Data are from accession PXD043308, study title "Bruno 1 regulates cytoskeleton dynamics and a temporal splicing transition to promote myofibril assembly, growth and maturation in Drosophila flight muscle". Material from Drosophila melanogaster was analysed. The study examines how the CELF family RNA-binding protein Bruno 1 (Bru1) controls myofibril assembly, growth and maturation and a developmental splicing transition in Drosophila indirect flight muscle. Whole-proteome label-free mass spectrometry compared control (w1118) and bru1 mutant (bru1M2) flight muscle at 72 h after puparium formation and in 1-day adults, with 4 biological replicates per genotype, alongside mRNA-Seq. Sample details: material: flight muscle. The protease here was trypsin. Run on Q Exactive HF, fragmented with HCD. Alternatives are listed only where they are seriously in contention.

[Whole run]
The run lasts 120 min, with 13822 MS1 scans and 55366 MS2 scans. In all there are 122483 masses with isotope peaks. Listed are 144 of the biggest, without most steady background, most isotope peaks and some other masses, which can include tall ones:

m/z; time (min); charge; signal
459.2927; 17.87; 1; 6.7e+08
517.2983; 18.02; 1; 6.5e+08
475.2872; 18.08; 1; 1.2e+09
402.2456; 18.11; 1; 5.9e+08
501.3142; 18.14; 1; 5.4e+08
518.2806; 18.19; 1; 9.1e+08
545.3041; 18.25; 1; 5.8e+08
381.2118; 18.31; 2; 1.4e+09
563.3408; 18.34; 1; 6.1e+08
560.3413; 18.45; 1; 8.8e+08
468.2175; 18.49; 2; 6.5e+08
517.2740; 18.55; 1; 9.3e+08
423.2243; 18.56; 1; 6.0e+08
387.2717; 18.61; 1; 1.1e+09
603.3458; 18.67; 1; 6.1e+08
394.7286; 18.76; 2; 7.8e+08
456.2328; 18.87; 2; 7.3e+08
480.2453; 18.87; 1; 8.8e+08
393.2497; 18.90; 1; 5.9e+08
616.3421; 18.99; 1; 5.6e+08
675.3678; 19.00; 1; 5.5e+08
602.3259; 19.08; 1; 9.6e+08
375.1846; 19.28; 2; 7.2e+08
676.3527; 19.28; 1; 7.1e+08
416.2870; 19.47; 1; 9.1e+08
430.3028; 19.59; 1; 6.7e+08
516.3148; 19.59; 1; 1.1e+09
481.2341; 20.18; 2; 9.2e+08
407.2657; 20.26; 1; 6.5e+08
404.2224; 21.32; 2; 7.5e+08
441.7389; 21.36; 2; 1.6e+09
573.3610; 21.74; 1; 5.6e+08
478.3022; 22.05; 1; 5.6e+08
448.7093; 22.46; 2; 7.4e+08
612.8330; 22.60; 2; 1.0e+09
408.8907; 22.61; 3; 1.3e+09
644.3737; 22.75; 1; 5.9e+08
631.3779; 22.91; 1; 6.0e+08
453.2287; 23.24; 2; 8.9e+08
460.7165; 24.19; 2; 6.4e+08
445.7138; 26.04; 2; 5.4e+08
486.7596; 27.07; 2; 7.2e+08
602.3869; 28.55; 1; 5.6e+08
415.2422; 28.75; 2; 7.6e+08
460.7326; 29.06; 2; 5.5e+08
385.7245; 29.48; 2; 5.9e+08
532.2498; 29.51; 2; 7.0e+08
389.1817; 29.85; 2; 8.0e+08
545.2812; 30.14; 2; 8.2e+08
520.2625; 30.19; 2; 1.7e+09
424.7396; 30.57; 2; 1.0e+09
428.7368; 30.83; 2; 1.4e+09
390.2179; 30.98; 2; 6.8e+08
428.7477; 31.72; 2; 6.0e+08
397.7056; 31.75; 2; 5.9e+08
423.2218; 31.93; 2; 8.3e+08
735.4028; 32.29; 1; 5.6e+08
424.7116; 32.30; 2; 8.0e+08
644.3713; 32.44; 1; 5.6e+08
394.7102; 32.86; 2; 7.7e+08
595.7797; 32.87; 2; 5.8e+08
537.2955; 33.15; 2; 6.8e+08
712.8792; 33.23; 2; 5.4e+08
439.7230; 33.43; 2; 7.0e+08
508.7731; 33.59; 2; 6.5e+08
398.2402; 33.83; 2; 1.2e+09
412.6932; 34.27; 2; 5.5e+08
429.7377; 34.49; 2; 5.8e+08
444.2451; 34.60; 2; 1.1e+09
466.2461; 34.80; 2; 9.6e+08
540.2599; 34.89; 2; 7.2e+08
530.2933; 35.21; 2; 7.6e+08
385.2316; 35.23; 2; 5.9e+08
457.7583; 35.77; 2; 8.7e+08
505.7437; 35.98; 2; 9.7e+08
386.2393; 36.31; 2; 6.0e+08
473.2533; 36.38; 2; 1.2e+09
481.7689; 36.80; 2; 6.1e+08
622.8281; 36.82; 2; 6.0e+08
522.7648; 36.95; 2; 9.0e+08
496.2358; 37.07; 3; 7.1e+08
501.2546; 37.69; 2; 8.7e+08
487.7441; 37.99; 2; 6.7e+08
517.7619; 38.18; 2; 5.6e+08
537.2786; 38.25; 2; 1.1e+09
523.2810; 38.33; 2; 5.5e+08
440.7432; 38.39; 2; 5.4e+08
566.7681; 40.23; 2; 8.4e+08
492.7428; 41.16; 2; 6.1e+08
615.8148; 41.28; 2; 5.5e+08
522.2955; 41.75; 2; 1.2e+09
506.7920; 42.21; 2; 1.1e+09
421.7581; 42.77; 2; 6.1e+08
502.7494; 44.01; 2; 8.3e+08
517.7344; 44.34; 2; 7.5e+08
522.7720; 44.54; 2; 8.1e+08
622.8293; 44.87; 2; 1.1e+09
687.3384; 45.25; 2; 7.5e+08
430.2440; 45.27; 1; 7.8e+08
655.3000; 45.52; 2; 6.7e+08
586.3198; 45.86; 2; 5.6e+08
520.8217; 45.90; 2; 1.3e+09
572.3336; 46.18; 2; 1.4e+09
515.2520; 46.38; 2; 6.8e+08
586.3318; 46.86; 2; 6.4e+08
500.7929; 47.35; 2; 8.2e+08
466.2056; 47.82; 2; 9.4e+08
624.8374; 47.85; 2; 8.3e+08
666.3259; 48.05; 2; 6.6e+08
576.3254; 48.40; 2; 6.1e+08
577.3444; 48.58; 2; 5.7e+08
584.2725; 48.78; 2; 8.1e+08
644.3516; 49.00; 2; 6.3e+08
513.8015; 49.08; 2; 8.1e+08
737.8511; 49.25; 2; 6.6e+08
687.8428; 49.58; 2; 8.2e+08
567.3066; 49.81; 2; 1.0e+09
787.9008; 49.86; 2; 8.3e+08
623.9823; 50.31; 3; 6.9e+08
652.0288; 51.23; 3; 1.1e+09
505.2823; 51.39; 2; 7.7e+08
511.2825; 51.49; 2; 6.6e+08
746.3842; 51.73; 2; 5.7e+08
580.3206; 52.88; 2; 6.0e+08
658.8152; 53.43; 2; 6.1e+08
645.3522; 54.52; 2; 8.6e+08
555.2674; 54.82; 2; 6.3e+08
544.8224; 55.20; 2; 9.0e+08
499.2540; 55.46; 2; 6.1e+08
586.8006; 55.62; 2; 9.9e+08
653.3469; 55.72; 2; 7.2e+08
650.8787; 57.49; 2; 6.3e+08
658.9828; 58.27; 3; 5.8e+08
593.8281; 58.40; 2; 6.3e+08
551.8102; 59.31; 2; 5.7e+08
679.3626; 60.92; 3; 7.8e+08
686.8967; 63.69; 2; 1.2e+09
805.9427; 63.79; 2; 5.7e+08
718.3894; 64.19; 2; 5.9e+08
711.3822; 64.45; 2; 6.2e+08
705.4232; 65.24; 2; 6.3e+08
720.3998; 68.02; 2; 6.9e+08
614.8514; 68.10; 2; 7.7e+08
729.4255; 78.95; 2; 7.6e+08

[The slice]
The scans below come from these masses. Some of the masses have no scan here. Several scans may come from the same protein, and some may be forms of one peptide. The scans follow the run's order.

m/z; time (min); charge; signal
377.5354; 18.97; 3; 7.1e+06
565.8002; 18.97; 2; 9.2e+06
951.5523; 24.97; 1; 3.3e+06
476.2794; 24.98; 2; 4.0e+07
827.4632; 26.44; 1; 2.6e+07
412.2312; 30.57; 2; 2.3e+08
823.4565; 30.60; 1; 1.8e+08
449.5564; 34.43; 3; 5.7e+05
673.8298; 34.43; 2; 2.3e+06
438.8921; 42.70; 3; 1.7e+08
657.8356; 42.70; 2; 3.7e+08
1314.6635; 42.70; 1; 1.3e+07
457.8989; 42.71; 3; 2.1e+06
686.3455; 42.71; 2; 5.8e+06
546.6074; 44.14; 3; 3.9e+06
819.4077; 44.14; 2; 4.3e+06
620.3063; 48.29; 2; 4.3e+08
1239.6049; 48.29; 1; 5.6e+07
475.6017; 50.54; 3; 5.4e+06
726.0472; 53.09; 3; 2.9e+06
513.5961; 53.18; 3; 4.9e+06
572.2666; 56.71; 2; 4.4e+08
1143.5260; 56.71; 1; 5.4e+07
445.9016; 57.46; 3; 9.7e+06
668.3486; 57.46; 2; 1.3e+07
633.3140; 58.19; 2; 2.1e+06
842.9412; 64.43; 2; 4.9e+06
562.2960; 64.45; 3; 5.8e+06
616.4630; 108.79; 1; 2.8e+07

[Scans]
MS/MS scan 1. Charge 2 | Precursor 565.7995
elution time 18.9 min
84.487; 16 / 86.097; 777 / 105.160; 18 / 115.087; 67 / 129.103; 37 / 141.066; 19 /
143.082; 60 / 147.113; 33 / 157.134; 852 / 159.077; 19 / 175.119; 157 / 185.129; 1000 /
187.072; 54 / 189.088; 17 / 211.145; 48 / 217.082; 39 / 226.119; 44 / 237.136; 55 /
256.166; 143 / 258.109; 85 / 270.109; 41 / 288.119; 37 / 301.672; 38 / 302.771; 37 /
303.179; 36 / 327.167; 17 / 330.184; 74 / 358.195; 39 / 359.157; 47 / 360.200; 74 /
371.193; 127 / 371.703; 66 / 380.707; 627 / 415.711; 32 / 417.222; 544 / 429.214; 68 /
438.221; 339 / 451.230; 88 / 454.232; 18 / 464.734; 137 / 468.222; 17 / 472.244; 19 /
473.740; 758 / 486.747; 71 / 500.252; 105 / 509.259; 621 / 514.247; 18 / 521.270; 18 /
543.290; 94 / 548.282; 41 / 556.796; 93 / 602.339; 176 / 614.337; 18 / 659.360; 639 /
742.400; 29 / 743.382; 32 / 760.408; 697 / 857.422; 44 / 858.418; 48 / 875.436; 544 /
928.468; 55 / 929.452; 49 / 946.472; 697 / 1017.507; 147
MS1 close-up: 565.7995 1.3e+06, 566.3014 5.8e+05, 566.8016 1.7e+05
What each peak is: b2 185.129; a2 157.134; Imm-L/I 86.097; y9²⁺ 473.740; y7 760.408; y9 946.472; y6 659.360; y7²⁺ 380.707; y10²⁺ 509.259; y4 417.222; y8 875.436; y8²⁺ 438.221; y5 602.339; y1 175.119; y10 1017.507; b3 256.166; y9-H2O²⁺ 464.734; b4 371.193; y10-H2O²⁺ 500.252; precursor-H2O²⁺ 556.796; int AAD 258.109; y3 360.200; y6²⁺ 330.184; y8-H2O²⁺ 429.214; int AA-CO 115.087; y7-H2O²⁺ 371.703; int AA 143.082; y9-H2O 928.468; int AD 187.072; y9-NH3 929.452; y8-H2O isotope 858.418; int AADT 359.157; y8-H2O 857.422; int ADT-H2O 270.109; int DT 217.082; y5²⁺ 301.672; int ADT 288.119; y2 303.179; y7-NH3 743.382; y7-H2O 742.400; int TG 159.077; int TG-H2O 141.066; b5 472.244; b5-H2O 454.232; int DT-CO 189.088
Rank 1: LAADTGK(cam)GGQR (90%)
Protein: ADP,ATP carrier protein (sesB, Q26365)

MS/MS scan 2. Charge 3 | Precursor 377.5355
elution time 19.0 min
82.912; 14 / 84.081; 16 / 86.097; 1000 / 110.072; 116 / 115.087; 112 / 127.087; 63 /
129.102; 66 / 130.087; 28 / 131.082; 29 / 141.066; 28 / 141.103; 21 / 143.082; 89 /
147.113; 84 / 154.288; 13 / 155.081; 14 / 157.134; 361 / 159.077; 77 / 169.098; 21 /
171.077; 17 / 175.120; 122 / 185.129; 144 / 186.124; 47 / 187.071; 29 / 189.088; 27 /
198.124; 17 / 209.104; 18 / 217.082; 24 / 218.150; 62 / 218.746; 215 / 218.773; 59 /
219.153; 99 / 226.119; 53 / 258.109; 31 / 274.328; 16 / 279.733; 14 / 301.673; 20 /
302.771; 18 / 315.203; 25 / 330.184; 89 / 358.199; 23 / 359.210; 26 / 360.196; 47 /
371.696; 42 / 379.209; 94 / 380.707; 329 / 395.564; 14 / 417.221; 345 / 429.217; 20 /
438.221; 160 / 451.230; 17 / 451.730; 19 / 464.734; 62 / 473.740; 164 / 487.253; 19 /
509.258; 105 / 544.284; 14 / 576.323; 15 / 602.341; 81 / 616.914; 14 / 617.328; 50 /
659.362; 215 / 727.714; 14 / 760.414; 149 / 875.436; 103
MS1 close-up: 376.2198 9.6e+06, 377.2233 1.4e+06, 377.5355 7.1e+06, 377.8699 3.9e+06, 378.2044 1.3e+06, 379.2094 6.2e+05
Same neutral mass as scan 1, at another charge and at about the same time. The peaks in common include that scan's y6, y6²⁺, y7, y7²⁺, y8, y8²⁺, y9²⁺ and y10²⁺.
What each peak is: Imm-L/I 86.097; a2 157.134; y4 417.221; y7²⁺ 380.707; y6 659.362; y9²⁺ 473.740; y8²⁺ 438.221; y7 760.414; b2 185.129; y1 175.120; int AA-CO 115.087; y10²⁺ 509.258; y8 875.436; y6²⁺ 330.184; int AA 143.082; y5 602.341; int TG 159.077; y9-H2O²⁺ 464.734; y3 360.196; int AAD 258.109; int TG-CO 131.082; int AD 187.071; int TG-H2O 141.066; int DT-CO 189.088; int DT 217.082; y8-H2O²⁺ 429.217; y5²⁺ 301.673
Rank 1: LAADTGK(cam)GGQR (75%); alternatively another sequence or form (25%)
Protein: ADP,ATP carrier protein (sesB, Q26365), if the peptide is right

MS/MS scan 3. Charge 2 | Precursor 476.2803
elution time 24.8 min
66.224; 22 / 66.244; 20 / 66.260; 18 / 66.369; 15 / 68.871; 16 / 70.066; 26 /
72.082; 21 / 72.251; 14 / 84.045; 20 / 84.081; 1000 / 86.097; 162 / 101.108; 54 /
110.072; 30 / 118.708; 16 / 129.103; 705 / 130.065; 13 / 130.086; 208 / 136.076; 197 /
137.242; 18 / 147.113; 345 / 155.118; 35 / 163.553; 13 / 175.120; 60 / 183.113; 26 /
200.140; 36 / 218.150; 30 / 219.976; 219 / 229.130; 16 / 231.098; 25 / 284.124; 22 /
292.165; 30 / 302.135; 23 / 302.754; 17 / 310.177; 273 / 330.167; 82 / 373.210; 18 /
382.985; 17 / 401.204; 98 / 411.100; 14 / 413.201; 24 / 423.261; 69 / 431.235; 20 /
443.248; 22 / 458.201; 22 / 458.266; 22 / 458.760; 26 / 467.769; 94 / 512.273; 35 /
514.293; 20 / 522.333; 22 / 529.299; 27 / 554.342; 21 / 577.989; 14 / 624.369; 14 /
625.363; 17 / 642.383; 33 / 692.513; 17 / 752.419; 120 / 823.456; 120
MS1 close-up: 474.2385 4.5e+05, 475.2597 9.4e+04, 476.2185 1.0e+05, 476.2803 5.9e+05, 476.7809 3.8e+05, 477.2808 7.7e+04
What each peak is: Imm-K-NH3 84.081; y1-H2O 129.103; y1 147.113; y2 310.177; y1-NH3 130.086; Imm-Y 136.076; Imm-L/I 86.097; y7 823.456; y6 752.419; int ATEV 401.204; precursor-NH3²⁺ 467.769; int TEV 330.167; y3 423.261; a1 101.108; b2 200.140; b5-NH3 512.273; b6 642.383; y2-H2O 292.165; b5 529.299; b2-NH3 183.113; int TE 231.098; b4-NH3 413.201; int ATE 302.135; int ATE-H2O 284.124; int TEVI 443.248; y4 522.333; Imm-V 72.082; Imm-E-H2O 84.045; b6-H2O 624.369
Rank 1: KATEVIYK (99%)
Protein: ADP,ATP carrier protein (sesB, Q26365)

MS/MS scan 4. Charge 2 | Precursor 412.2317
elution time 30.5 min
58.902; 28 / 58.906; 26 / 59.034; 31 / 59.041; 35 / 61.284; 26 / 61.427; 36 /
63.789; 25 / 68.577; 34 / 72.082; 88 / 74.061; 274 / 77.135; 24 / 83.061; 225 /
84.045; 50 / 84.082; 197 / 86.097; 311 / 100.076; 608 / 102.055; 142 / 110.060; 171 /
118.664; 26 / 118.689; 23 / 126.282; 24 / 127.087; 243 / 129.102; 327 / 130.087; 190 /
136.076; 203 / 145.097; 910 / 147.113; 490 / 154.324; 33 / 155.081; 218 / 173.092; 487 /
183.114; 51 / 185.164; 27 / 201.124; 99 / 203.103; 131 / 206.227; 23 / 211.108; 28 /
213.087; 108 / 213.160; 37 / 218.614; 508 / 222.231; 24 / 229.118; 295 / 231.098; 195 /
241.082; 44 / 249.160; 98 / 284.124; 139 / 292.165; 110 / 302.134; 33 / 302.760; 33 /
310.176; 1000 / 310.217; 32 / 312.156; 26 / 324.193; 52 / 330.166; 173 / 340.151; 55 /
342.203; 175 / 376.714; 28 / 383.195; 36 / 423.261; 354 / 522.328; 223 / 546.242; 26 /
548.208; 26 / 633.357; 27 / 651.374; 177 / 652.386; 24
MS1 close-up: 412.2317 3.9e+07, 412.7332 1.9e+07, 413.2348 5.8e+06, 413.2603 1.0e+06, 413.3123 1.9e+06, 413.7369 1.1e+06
Against scan 3, this peptide measures about 128.10 Da lighter. Recurring here: that scan's y1, y2, y3 and y4.
What each peak is: y2 310.176; a2 145.097; y1 147.113; b2 173.092; y3 423.261; y1-H2O 129.102; Imm-L/I 86.097; int EV 229.118; Imm-T 74.061; y4 522.328; b2-H2O 155.081; Imm-Y 136.076; Imm-K-NH3 84.082; int TE 231.098; y1-NH3 130.087; y5 651.374; int EVI 342.203; int TEV 330.166; Imm-E 102.055; b3-H2O 284.124; int TE-CO 203.103; y2-H2O 292.165; int TE-H2O 213.087; int EV-CO 201.124; Imm-V 72.082; int EVI-H2O 324.193; Imm-E-H2O 84.045; int VI 213.160; b4-H2O 383.195; b3 302.134; int EV-H2O 211.108; y6²⁺ 376.714; y5-H2O 633.357; int VI-CO 185.164; int TEV-H2O 312.156
Rank 1: ATEVIYK (99%)
Protein: ADP,ATP carrier protein (sesB, Q26365)

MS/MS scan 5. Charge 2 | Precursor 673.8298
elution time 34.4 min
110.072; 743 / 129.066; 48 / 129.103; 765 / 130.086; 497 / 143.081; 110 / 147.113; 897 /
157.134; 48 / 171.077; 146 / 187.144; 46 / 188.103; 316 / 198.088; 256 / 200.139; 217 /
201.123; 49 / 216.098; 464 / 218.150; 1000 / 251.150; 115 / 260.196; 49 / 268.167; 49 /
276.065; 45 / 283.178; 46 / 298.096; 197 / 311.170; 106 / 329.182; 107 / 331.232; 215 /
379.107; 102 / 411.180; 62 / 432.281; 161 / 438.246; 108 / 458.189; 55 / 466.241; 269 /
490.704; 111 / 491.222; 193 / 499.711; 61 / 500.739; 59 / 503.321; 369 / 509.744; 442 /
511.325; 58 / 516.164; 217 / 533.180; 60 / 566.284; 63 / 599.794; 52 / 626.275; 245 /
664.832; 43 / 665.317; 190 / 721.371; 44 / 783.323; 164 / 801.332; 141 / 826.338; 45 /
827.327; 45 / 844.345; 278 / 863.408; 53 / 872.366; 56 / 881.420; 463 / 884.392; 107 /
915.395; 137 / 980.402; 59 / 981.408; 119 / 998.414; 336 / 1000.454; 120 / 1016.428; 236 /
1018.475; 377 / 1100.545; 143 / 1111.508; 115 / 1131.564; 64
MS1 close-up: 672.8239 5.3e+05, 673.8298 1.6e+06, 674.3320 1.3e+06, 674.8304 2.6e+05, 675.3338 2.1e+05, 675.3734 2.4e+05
What each peak is: y2 218.150; y1 147.113; y1-H2O 129.103; Imm-H 110.072; y1-NH3 130.086; b2 216.098; y7 881.420; y8²⁺ 509.744; y8 1018.475; y5 503.321; b8-H2O 998.414; a2 188.103; b6 844.345; b4 466.241; b2-H2O 198.088; b5 626.275; b8 1016.428; int HC(cam)W(diox) 516.164; y2-H2O 200.139; y3 331.232; int HC(cam) 298.096; precursor-NH3²⁺ 665.317; y4 432.281; y8-H2O 1000.454; b9-H2O 1111.508; int LH 251.150; a4 438.246; b3 329.182; b3-H2O 311.170; int C(cam)W(diox) 379.107; y9 1131.564; y9²⁺ 566.284; int LHC(cam) 411.180; b8-H2O²⁺ 499.711; y8-H2O²⁺ 500.739; b7²⁺ 458.189; y7-H2O 863.408; y2-NH3 201.123; b6-NH3 827.327; b6-H2O 826.338; precursor-H2O²⁺ 664.832
Rank 1: NTLHC(cam)W(diox)ATIAK (90%)
Protein: ADP,ATP carrier protein (sesB, Q26365)

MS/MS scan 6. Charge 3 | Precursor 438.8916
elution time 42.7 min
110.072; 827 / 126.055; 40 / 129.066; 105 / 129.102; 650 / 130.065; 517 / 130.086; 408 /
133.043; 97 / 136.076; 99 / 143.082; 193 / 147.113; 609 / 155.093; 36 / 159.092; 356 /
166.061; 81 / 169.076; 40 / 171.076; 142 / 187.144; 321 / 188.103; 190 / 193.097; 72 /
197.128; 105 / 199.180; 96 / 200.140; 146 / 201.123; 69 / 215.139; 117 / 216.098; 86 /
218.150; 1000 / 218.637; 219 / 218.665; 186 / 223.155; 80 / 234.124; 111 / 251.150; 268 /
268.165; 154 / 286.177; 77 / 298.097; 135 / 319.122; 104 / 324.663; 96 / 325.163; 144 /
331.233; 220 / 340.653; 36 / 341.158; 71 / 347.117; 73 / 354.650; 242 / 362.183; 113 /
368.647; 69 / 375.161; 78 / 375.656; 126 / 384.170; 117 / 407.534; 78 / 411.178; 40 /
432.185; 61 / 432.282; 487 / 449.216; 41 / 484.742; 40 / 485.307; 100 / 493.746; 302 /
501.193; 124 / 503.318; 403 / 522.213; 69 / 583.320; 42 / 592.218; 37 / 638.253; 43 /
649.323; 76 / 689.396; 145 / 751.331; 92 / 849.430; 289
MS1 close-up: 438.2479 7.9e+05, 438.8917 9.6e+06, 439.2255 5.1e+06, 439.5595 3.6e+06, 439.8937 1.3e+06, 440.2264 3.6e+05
Against scan 5, this peptide measures about 31.99 Da lighter. Recurring here: scan 5's b2, y1, y2, y3, y4 and y5. Shifted by that mass, divided by the ion's charge: that scan's y7 to 849.430, y8²⁺ to 493.746.
What each peak is: y2 218.150; Imm-H 110.072; y1-H2O 129.102; y1 147.113; y4 432.282; y1-NH3 130.086; y5 503.318; Imm-W 159.092; int TL-CO 187.144; y8²⁺ 493.746; y7 849.430; int LH 251.150; y3 331.233; a2 188.103; int ATI-H2O 268.165; y2-H2O 200.140; y6 689.396; int HC(cam) 298.097; int TL 215.139; int TL-H2O 197.128; int C(cam)W-CO 319.122; y5-H2O 485.307; Imm-C(cam) 133.043; b2 216.098; int LH-CO 223.155; int ATI 286.177; int C(cam)W 347.117; y2-NH3 201.123; b4-NH3 449.216; y8-H2O²⁺ 484.742; int LHC(cam) 411.178
Rank 1: NTLHC(cam)WATIAK (99%)
Protein: ADP,ATP carrier protein (sesB, Q26365)

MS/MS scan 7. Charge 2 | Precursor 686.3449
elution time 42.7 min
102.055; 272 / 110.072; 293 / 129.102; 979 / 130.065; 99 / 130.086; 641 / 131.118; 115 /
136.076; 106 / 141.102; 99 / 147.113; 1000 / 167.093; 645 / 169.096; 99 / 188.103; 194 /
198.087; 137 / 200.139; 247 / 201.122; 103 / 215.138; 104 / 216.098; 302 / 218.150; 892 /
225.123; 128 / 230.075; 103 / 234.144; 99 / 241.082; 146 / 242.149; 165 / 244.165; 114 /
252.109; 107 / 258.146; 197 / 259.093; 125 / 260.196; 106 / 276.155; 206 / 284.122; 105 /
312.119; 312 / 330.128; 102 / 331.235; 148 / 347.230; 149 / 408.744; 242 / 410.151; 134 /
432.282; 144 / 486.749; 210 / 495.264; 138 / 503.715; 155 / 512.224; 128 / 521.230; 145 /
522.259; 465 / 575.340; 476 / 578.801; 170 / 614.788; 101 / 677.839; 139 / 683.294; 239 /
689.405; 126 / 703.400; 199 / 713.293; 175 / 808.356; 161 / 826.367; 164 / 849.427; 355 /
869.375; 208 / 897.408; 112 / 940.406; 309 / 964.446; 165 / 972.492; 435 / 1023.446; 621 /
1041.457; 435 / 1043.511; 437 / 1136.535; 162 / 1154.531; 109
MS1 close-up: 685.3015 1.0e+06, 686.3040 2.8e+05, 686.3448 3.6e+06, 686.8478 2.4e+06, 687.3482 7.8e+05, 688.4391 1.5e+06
Relative to scan 6, the neutral mass is about 57.02 Da heavier. Recurring here: that scan's b2, y1, y2, y3, y4, y6 and y7. Moved by the same mass, divided by the ion's charge: that scan's y8²⁺ to 522.259.
What each peak is: y1 147.113; y1-H2O 129.102; y2 218.150; y1-NH3 130.086; b8-H2O 1023.446; y8²⁺ 522.259; y8 1043.511; b8 1041.457; y7 849.427; b7 940.406; b2 216.098; Imm-H 110.072; y2-H2O 200.139; b5 683.294; b6 869.375; a2 188.103; y9²⁺ 578.801; b9-H2O 1136.535; y3 331.235; b8²⁺ 521.230; y4 432.282; precursor-NH3²⁺ 677.839; b2-H2O 198.087; b8-H2O²⁺ 512.224; y6 689.405; b9 1154.531; int TL 215.138; y2-NH3 201.122
Rank 1: NTLH(cam)C(cam)WATIAK (90%)
Protein: ADP,ATP carrier protein (sesB, Q26365)

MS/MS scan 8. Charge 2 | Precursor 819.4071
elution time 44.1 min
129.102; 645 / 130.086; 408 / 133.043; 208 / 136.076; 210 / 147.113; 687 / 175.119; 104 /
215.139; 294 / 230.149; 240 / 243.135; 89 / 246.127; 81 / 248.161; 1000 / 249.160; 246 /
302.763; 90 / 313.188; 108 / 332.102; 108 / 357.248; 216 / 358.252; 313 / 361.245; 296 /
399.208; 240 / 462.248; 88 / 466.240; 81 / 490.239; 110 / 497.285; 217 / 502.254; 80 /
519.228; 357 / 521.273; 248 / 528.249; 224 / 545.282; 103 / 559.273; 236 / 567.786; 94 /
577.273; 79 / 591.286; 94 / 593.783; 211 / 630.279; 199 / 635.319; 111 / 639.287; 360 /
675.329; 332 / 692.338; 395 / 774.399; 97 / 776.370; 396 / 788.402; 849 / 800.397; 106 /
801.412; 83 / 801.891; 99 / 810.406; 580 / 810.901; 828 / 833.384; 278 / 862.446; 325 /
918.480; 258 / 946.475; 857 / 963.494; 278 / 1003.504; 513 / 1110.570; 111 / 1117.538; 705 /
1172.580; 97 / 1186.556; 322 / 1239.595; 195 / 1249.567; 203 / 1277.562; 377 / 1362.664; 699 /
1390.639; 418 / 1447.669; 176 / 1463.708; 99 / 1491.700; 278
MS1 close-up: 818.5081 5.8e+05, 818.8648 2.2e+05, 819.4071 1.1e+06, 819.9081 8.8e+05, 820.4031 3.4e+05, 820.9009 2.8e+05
What each peak is: y2 248.161; b9 946.475; y7-NH3 788.402; precursor-NH3²⁺ 810.901; b11 1117.538; a13 1362.664; y1 147.113; y1-H2O 129.102; precursor-H2O²⁺ 810.406; b10 1003.504; b13 1390.639; y1-NH3 130.086; b7 776.370; y6 692.338; b12 1277.562; b12²⁺ 639.287; b6 675.329; y8 862.446; y3 361.245; int LT 215.139; b8 833.384; b14 1491.700; y9 963.494; a9 918.480; y4 521.273; b4 399.208; y2-H2O 230.149; b11²⁺ 559.273; b5 528.249; Imm-C(cam) 133.043; a12 1249.567; b12-H2O²⁺ 630.279; y11 1239.595; y5 635.319; y10 1110.570; int GNC(cam) 332.102; a14 1463.708; b10²⁺ 502.254
Rank 1: GGQREFTGLGNC(cam)LTK (99%)
Protein: ADP,ATP carrier protein (sesB, Q26365)

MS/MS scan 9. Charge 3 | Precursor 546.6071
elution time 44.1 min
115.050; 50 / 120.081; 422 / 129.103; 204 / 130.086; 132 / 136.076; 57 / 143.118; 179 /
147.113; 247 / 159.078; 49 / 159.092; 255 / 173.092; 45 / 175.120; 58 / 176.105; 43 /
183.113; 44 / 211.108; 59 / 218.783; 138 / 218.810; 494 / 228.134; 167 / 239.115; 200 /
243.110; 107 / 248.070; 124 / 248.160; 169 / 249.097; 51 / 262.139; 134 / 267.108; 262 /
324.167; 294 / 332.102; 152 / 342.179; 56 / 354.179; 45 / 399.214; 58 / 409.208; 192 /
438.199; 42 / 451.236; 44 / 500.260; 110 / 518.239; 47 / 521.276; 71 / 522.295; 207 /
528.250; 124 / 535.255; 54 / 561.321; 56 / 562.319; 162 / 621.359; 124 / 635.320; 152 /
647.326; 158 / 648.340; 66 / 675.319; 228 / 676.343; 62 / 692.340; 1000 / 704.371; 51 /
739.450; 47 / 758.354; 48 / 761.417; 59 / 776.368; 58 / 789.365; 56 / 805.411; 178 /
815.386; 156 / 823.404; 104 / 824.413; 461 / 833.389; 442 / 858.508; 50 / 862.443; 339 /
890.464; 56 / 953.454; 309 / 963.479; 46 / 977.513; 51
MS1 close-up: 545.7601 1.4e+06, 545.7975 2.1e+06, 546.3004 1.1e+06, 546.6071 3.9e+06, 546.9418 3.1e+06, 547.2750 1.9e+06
Same neutral mass as scan 8, at another charge and at about the same time. Shared peaks include scan 8's b8, y1, y2, y4, y5, y6, y8 and y9.
What each peak is: y6 692.340; b8 833.389; Imm-F 120.081; y8 862.443; y1 147.113; b6 675.319; y1-H2O 129.103; y7 805.411; y2 248.160; a6 647.326; b8-H2O 815.386; y5 635.320; int GNC(cam) 332.102; y1-NH3 130.086; b5 528.250; a5 500.260; b3 243.110; y4 521.276; b7 776.368; b4 399.214; b2 115.050; int TG 159.078; b7-H2O 758.354; y9 963.479
Rank 1: GGQREFTGLGNC(cam)LTK (99%)
Protein: ADP,ATP carrier protein (sesB, Q26365)
Another precursor seems to contribute: LNNQVLFDK/2 at m/z 545.80, with b2 228.134; y2 262.139; b3 342.179; y3 409.208; y4 522.295; y5 621.359

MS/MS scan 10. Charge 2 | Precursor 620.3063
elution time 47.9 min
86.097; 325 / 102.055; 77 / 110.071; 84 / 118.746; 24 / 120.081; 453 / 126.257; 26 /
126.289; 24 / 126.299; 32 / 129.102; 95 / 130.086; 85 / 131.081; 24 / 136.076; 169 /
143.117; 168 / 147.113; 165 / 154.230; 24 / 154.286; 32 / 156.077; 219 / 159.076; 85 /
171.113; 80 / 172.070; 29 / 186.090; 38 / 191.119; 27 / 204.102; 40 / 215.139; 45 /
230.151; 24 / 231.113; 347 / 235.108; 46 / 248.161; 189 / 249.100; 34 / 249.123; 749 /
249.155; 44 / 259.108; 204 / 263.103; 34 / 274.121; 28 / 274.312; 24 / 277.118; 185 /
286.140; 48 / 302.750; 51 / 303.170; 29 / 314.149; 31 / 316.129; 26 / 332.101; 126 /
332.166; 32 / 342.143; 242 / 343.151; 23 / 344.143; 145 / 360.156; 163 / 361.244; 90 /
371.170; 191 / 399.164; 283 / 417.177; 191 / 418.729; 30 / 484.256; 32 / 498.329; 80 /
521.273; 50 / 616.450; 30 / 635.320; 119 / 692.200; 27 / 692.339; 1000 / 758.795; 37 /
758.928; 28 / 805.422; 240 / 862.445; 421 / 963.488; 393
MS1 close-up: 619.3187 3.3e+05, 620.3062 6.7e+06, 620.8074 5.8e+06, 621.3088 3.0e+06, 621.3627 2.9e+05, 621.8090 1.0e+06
Against scan 9, this peptide measures about 398.20 Da lighter. The peaks in common include scan 9's y1, y2, y4, y5, y6, y7, y8 and y9. Moved by the same mass: scan 9's b6 to 277.118 (b2 here).
What each peak is: y6 692.339; a2 249.123; Imm-F 120.081; y8 862.445; y9 963.488; Imm-L/I 86.097; y7 805.422; b2-H2O 259.108; b4-H2O 417.177; y2 248.161; b2 277.118; int GL-CO 143.117; y1 147.113; b3-H2O 360.156; int GNC(cam) 332.101; y5 635.320; y1-H2O 129.102; y3 361.244; int TG 159.076; y1-NH3 130.086; int GL 171.113; a1 102.055; y4 521.273; int LT 215.139; int GN 172.070; int C(cam)L 274.121; int TG-CO 131.081; y2-H2O 230.151
Rank 1: EFTGLGNC(cam)LTK (99%)
Protein: ADP,ATP carrier protein (sesB, Q26365)

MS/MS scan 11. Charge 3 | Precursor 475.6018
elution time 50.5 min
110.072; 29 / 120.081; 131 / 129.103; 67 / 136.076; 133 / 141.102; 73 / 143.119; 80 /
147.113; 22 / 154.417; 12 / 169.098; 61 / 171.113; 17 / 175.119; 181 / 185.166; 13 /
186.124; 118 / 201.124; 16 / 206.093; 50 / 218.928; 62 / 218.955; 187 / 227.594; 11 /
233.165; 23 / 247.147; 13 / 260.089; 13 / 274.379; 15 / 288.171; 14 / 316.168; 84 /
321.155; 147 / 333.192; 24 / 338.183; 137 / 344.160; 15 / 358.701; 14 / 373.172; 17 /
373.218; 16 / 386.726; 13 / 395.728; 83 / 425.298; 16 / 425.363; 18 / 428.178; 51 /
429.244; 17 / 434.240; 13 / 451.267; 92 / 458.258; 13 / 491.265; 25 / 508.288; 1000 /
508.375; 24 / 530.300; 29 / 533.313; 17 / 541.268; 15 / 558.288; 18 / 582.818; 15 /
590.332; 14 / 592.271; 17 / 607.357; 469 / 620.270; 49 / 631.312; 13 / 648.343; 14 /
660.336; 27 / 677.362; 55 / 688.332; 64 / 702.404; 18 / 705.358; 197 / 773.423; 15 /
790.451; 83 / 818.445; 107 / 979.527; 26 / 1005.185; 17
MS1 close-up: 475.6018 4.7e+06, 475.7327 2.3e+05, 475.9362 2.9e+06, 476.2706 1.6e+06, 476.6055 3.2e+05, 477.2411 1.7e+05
What each peak is: y4 508.288; y5 607.357; b6 705.358; y1 175.119; y2-NH3 321.155; y2 338.183; Imm-Y 136.076; Imm-F 120.081; b7 818.445; y3 451.267; a7 790.451; int GI-CO 143.119; b6-NH3 688.332; a6 677.362; y9 979.527; y4-NH3 491.265; int FK(cam) 333.192; a2 233.165; int SDGI 373.172; b4 533.313; int GI 171.113; y10²⁺ 582.818; b5 648.343; y5-NH3 590.332; b5-NH3 631.312; int SDG 260.089; y3-NH3 434.240
Rank 1: IFK(cam)SDGIVGLYR (35%); alternatively (cam)-IFKSDGIVGLYR (35%); alternatively another sequence or form (30%)
Protein: ADP,ATP carrier protein (sesB, Q26365), if the peptide is right

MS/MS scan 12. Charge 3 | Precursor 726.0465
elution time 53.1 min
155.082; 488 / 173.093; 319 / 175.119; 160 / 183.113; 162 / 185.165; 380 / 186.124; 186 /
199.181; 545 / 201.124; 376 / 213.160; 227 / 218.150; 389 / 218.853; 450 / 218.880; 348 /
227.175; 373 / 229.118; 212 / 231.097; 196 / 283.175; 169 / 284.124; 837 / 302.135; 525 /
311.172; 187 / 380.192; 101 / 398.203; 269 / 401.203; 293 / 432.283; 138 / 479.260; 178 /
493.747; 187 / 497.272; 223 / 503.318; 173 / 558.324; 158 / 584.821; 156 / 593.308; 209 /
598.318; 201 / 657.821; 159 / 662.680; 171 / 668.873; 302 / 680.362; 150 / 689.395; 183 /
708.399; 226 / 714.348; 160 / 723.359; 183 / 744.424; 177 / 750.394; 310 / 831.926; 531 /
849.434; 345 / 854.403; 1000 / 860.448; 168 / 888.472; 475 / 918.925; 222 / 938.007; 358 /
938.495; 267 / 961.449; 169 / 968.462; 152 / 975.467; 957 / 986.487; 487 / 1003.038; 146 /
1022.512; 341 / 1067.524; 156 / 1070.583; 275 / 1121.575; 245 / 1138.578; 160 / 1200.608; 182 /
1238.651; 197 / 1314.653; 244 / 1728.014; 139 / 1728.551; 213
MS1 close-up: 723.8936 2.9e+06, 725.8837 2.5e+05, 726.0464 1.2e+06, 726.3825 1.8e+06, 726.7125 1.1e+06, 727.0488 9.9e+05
Relative to scan 7, this peptide measures about 804.44 Da heavier. Shared peaks include scan 7's y2, y4, y6 and y7.
What each peak is: b3-H2O 284.124; y13²⁺ 831.926; b3 302.135; b2-H2O 155.082; y8 986.487; y14²⁺ 888.472; y2 218.150; y2-NH3 201.124; y15²⁺ 938.007; y7 849.434; b2 173.093; y12²⁺ 750.394; b4 401.203; y11 1314.653; y8²⁺ 493.747; y6 689.395; y10 1200.608; y5 503.318; y8-H2O 968.462; y4 432.283
Rank 1: ATEVIYK(cam)NTLHC(cam)WATIAK (90%)
Protein: ADP,ATP carrier protein (sesB, Q26365)

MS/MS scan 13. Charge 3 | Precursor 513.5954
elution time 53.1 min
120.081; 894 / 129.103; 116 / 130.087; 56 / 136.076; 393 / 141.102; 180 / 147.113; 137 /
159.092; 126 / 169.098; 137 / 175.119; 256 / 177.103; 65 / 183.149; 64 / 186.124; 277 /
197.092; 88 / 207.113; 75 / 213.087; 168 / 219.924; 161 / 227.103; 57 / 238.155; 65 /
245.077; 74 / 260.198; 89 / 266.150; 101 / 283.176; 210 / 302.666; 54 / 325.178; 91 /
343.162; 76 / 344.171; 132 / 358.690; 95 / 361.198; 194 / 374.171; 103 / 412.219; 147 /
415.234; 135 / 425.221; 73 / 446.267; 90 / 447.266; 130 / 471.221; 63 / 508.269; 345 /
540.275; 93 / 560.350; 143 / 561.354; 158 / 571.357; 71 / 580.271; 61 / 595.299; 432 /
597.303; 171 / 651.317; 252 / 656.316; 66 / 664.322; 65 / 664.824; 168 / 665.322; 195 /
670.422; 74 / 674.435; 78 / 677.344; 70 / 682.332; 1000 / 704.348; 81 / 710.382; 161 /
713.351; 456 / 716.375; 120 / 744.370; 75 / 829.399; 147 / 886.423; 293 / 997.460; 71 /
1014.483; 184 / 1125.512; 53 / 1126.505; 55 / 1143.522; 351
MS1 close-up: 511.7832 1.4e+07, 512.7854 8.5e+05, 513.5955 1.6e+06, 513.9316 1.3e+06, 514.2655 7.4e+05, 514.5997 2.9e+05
What each peak is: y5 682.332; Imm-F 120.081; y11²⁺ 713.351; y4 595.299; y9 1143.522; y3 508.269; y7 886.423; y1 175.119; int PK(cam) 283.176; y10²⁺ isotope 665.322; y2 361.198; y8 1014.483; int PK(cam)EQG 597.303; y10²⁺ 664.824; b6 710.382; int PK(cam)E 412.219; y6 829.399; y2-NH3 344.171; Imm-W 159.092; int PK(cam)EQ 540.275; y11-H2O²⁺ 704.348; int PK(cam)EQGF 744.370; y8-NH3 997.460; y10-NH3²⁺ 656.316; y5-H2O 664.322; a2 183.149; y9-NH3 1126.505; y9-H2O 1125.512
Rank 1: IPK(cam)EQGFSSFWR (75%); alternatively another sequence or form (25%)
Protein: ADP,ATP carrier protein (sesB, Q26365), if the peptide is right

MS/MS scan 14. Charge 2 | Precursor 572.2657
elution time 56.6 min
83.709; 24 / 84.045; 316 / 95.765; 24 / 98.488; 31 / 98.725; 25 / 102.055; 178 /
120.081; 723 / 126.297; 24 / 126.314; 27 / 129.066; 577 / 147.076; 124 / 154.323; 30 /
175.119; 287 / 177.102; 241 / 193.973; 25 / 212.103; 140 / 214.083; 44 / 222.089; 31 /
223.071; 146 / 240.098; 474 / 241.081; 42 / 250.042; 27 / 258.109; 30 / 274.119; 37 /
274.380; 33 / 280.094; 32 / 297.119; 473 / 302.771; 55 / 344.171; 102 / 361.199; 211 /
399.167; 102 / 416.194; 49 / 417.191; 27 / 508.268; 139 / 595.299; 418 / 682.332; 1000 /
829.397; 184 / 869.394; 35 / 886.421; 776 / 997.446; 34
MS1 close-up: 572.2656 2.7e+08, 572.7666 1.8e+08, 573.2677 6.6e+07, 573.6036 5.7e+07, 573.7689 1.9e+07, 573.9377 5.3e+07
What each peak is: y5 682.332; y7 886.421; Imm-F 120.081; b2-H2O 240.098; b3-H2O 297.119; y4 595.299; Imm-E-H2O 84.045; y1 175.119; y2 361.199; y6 829.397; a1 102.055; y3 508.268; y2-NH3 344.171; b2-NH3 241.081; y7-NH3 869.394; y8-NH3 997.446; b2 258.109
Rank 1: EQGFSSFWR (99%)
Protein: ADP,ATP carrier protein (sesB, Q26365)

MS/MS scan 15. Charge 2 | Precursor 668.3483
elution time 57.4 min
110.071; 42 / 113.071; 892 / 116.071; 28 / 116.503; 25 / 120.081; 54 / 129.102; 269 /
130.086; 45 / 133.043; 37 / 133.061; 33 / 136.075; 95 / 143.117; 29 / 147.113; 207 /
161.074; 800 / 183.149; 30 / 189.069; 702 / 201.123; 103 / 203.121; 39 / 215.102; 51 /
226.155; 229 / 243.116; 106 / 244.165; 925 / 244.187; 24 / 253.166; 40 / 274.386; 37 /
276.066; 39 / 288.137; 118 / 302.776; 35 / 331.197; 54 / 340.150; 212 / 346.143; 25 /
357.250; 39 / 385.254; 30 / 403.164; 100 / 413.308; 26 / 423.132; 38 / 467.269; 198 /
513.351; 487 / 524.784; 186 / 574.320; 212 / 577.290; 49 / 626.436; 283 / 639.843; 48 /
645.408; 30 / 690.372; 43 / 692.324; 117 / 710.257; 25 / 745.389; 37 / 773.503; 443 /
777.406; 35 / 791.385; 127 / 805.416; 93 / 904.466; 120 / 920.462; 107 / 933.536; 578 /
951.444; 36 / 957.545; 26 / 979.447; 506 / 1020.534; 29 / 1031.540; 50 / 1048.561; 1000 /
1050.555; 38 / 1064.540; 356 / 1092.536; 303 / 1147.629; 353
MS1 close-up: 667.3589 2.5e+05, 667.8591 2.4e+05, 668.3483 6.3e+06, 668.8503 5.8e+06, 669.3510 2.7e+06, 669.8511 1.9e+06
What each peak is: y8 1048.561; y2 244.165; a2 161.074; b2 189.069; y7 933.536; b8 979.447; y4 513.351; y6 773.503; a9 1064.540; y9 1147.629; b9 1092.536; y5 626.436; y1-H2O 129.102; y2-H2O 226.155; y9²⁺ 574.320; y1 147.113; y7²⁺ 467.269; y8²⁺ 524.784; b3 288.137; b4 403.164; Imm-F 120.081; int VD 215.102; y8-NH3 1031.540; int C(cam)FIR 577.290; y10²⁺ 639.843; y1-NH3 130.086; y3 357.250; int DC(cam) 276.066; int DC(cam)F 423.132; Imm-C(cam) 133.043; b6 710.257; int MVD 346.143
Rank 1: GMVDC(cam)FIRIPK (99%)
Protein: ADP,ATP carrier protein (sesB, Q26365)

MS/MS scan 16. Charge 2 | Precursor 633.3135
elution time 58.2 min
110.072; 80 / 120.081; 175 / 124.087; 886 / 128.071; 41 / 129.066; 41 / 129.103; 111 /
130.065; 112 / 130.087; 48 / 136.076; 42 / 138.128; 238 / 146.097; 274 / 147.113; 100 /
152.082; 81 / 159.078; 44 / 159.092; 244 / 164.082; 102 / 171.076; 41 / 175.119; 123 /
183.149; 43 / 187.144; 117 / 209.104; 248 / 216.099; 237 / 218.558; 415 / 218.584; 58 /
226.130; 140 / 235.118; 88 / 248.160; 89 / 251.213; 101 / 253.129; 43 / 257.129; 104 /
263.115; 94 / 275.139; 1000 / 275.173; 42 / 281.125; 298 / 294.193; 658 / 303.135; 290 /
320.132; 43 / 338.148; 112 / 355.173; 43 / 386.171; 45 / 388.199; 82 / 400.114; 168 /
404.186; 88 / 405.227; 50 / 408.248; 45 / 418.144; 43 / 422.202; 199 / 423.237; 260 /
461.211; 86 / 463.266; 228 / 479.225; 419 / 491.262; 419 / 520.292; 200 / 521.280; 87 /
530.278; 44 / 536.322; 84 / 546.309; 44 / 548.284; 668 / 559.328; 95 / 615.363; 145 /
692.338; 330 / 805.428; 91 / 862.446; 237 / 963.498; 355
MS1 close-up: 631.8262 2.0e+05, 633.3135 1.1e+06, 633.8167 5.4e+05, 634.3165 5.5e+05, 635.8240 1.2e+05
Relative to scan 10, this peptide measures about 26.01 Da heavier. Shared peaks include that scan's y1, y2, y4, y6, y7, y8 and y9. Shifted by that mass: that scan's b2 to 303.135.
What each peak is: a2 275.139; y9 963.498; y6 692.338; b2 303.135; y8 862.446; Imm-F 120.081; y1-H2O 129.103; y1 147.113; y7 805.428; y2 248.160; b3 404.186; y4 521.280; b4 461.211; y1-NH3 130.087; b3-H2O 386.171; a1 128.071
Rank 1: (+26)-EFTGLGNC(cam)LTK (80%); alternatively another sequence or form (20%)
Protein: ADP,ATP carrier protein (sesB, Q26365), if the peptide is right

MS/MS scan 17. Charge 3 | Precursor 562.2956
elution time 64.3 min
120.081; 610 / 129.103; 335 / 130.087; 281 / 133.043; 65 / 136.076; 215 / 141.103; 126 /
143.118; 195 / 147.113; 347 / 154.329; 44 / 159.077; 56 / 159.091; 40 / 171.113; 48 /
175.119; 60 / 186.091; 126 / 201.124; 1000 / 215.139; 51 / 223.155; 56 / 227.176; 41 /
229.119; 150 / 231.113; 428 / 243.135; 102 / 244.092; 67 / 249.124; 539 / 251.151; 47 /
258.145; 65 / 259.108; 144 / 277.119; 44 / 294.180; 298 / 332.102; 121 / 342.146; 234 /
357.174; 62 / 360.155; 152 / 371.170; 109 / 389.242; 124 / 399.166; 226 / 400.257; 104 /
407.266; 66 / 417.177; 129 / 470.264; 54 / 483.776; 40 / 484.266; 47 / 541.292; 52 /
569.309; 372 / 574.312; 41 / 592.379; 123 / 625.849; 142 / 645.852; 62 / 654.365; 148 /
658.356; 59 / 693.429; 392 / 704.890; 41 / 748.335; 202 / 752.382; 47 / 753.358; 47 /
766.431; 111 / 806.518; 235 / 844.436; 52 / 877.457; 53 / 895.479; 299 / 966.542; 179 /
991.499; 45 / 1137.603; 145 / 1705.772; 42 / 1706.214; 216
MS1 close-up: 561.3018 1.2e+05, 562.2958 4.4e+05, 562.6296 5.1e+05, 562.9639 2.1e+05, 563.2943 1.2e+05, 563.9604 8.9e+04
Against scan 10, the neutral mass is about 445.27 Da heavier. Shared peaks include scan 10's b2 and y1. Moved by the same mass: that scan's y2 to 693.429 (y5 here), y3 to 806.518 (y6 here), y4 to 966.542 (y7 here), y6 to 1137.603 (y9 here).
What each peak is: Imm-F 120.081; a2 249.124; y5 693.429; y9²⁺ 569.309; y1 147.113; y1-H2O 129.103; y2 294.180; y1-NH3 130.087; y6 806.518; int GL-CO 143.118; y7 966.542; b3-H2O 360.155; y11²⁺ 654.365; y9 1137.603; b2-H2O 259.108; y10²⁺ 625.849; b4-H2O 417.177; y4 592.379; int GNC(cam) 332.102; int LTK(cam) 400.257; y3 407.266; Imm-C(cam) 133.043; y11-NH3²⁺ 645.852; int TG 159.077; int LT 215.139; int GL 171.113; b2 277.119; y12²⁺ 704.890; y7²⁺ 483.776
Rank 1: EFTGLGNC(cam)LTK(cam)IFK (90%)
Protein: ADP,ATP carrier protein (sesB, Q26365)

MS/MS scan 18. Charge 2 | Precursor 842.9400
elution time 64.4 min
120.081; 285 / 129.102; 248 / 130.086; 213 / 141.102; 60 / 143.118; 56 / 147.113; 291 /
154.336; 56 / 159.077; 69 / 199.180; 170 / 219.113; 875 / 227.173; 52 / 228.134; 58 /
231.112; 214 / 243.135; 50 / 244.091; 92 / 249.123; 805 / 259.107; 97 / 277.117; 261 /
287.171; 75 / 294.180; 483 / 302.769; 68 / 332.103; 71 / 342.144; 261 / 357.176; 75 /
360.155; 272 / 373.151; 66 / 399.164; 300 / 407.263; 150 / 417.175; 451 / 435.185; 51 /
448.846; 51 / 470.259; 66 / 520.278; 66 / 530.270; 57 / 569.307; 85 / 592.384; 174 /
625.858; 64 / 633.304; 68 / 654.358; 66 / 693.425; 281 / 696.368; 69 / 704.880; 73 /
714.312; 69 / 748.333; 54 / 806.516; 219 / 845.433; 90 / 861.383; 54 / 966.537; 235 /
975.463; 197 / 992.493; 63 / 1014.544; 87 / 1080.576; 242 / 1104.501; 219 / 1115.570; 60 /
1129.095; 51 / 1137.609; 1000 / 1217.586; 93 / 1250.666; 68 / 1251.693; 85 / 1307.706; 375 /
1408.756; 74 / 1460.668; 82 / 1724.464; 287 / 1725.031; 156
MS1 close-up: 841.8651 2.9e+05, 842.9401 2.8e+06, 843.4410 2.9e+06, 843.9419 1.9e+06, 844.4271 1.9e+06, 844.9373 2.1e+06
The same neutral mass as scan 17, at another charge and at about the same time. The peaks in common include scan 17's y4, y5, y6, y7, y9, y9²⁺, y11²⁺ and y12²⁺.
What each peak is: y9 1137.609; a2 249.123; y2 294.180; b4-H2O 417.175; y11 1307.706; y1 147.113; Imm-F 120.081; y5 693.425; b3-H2O 360.155; b2 277.117; y1-H2O 129.102; y8 1080.576; y7 966.537; y6 806.516; y1-NH3 130.086; y4 592.384; y3 407.263; b2-H2O 259.107; y9²⁺ 569.307; int TK(cam) 287.171; y12 1408.756; y12²⁺ 704.880; int GNC(cam) 332.103; int TG 159.077; y12-NH3²⁺ 696.368; y11²⁺ 654.358; int GLG 228.134; b4 435.185
Rank 1: EFTGLGNC(cam)LTK(cam)IFK (90%)
Protein: ADP,ATP carrier protein (sesB, Q26365)

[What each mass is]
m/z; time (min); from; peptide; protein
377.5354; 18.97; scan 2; LAADTGK(cam)GGQR (uncertain); sesB, if the peptide is right
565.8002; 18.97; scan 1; LAADTGK(cam)GGQR; sesB
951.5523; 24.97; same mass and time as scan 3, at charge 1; KATEVIYK; sesB
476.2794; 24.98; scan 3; KATEVIYK; sesB
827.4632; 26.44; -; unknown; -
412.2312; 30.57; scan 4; ATEVIYK; sesB
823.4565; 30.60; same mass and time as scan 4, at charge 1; ATEVIYK; sesB
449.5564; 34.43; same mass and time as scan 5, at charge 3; NTLHC(cam)W(diox)ATIAK; sesB
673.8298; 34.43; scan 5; NTLHC(cam)W(diox)ATIAK; sesB
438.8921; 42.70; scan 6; NTLHC(cam)WATIAK; sesB
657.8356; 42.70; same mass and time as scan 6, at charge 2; NTLHC(cam)WATIAK; sesB
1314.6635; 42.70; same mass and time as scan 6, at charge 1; NTLHC(cam)WATIAK; sesB
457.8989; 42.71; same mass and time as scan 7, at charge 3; NTLH(cam)C(cam)WATIAK; sesB
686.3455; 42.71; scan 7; NTLH(cam)C(cam)WATIAK; sesB
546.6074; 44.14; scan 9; GGQREFTGLGNC(cam)LTK; sesB
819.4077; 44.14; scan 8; GGQREFTGLGNC(cam)LTK; sesB
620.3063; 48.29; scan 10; EFTGLGNC(cam)LTK; sesB
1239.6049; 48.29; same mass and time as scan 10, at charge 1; EFTGLGNC(cam)LTK; sesB
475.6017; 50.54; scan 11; IFK(cam)SDGIVGLYR (only a guess); sesB, if the peptide is right
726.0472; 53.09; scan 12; ATEVIYK(cam)NTLHC(cam)WATIAK; sesB
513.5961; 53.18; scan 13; IPK(cam)EQGFSSFWR (uncertain); sesB, if the peptide is right
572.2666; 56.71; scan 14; EQGFSSFWR; sesB
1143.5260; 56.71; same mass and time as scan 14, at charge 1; EQGFSSFWR; sesB
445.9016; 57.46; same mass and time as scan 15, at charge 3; GMVDC(cam)FIRIPK; sesB
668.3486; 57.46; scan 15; GMVDC(cam)FIRIPK; sesB
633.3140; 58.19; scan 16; (+26)-EFTGLGNC(cam)LTK (uncertain); sesB, if the peptide is right
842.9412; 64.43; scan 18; EFTGLGNC(cam)LTK(cam)IFK; sesB
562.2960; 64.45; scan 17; EFTGLGNC(cam)LTK(cam)IFK; sesB
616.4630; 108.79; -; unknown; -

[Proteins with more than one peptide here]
- Scans 1, 3, 4, 5, 6, 7, 8, 9, 10, 12, 14, 15, 17 and 18: 10 peptides of ADP,ATP carrier protein (sesB, Q26365). These scans cover residues 68-87, 156-180 and 259-277 of its 312 residues. Scans 2, 11, 13 and 16 may belong here too.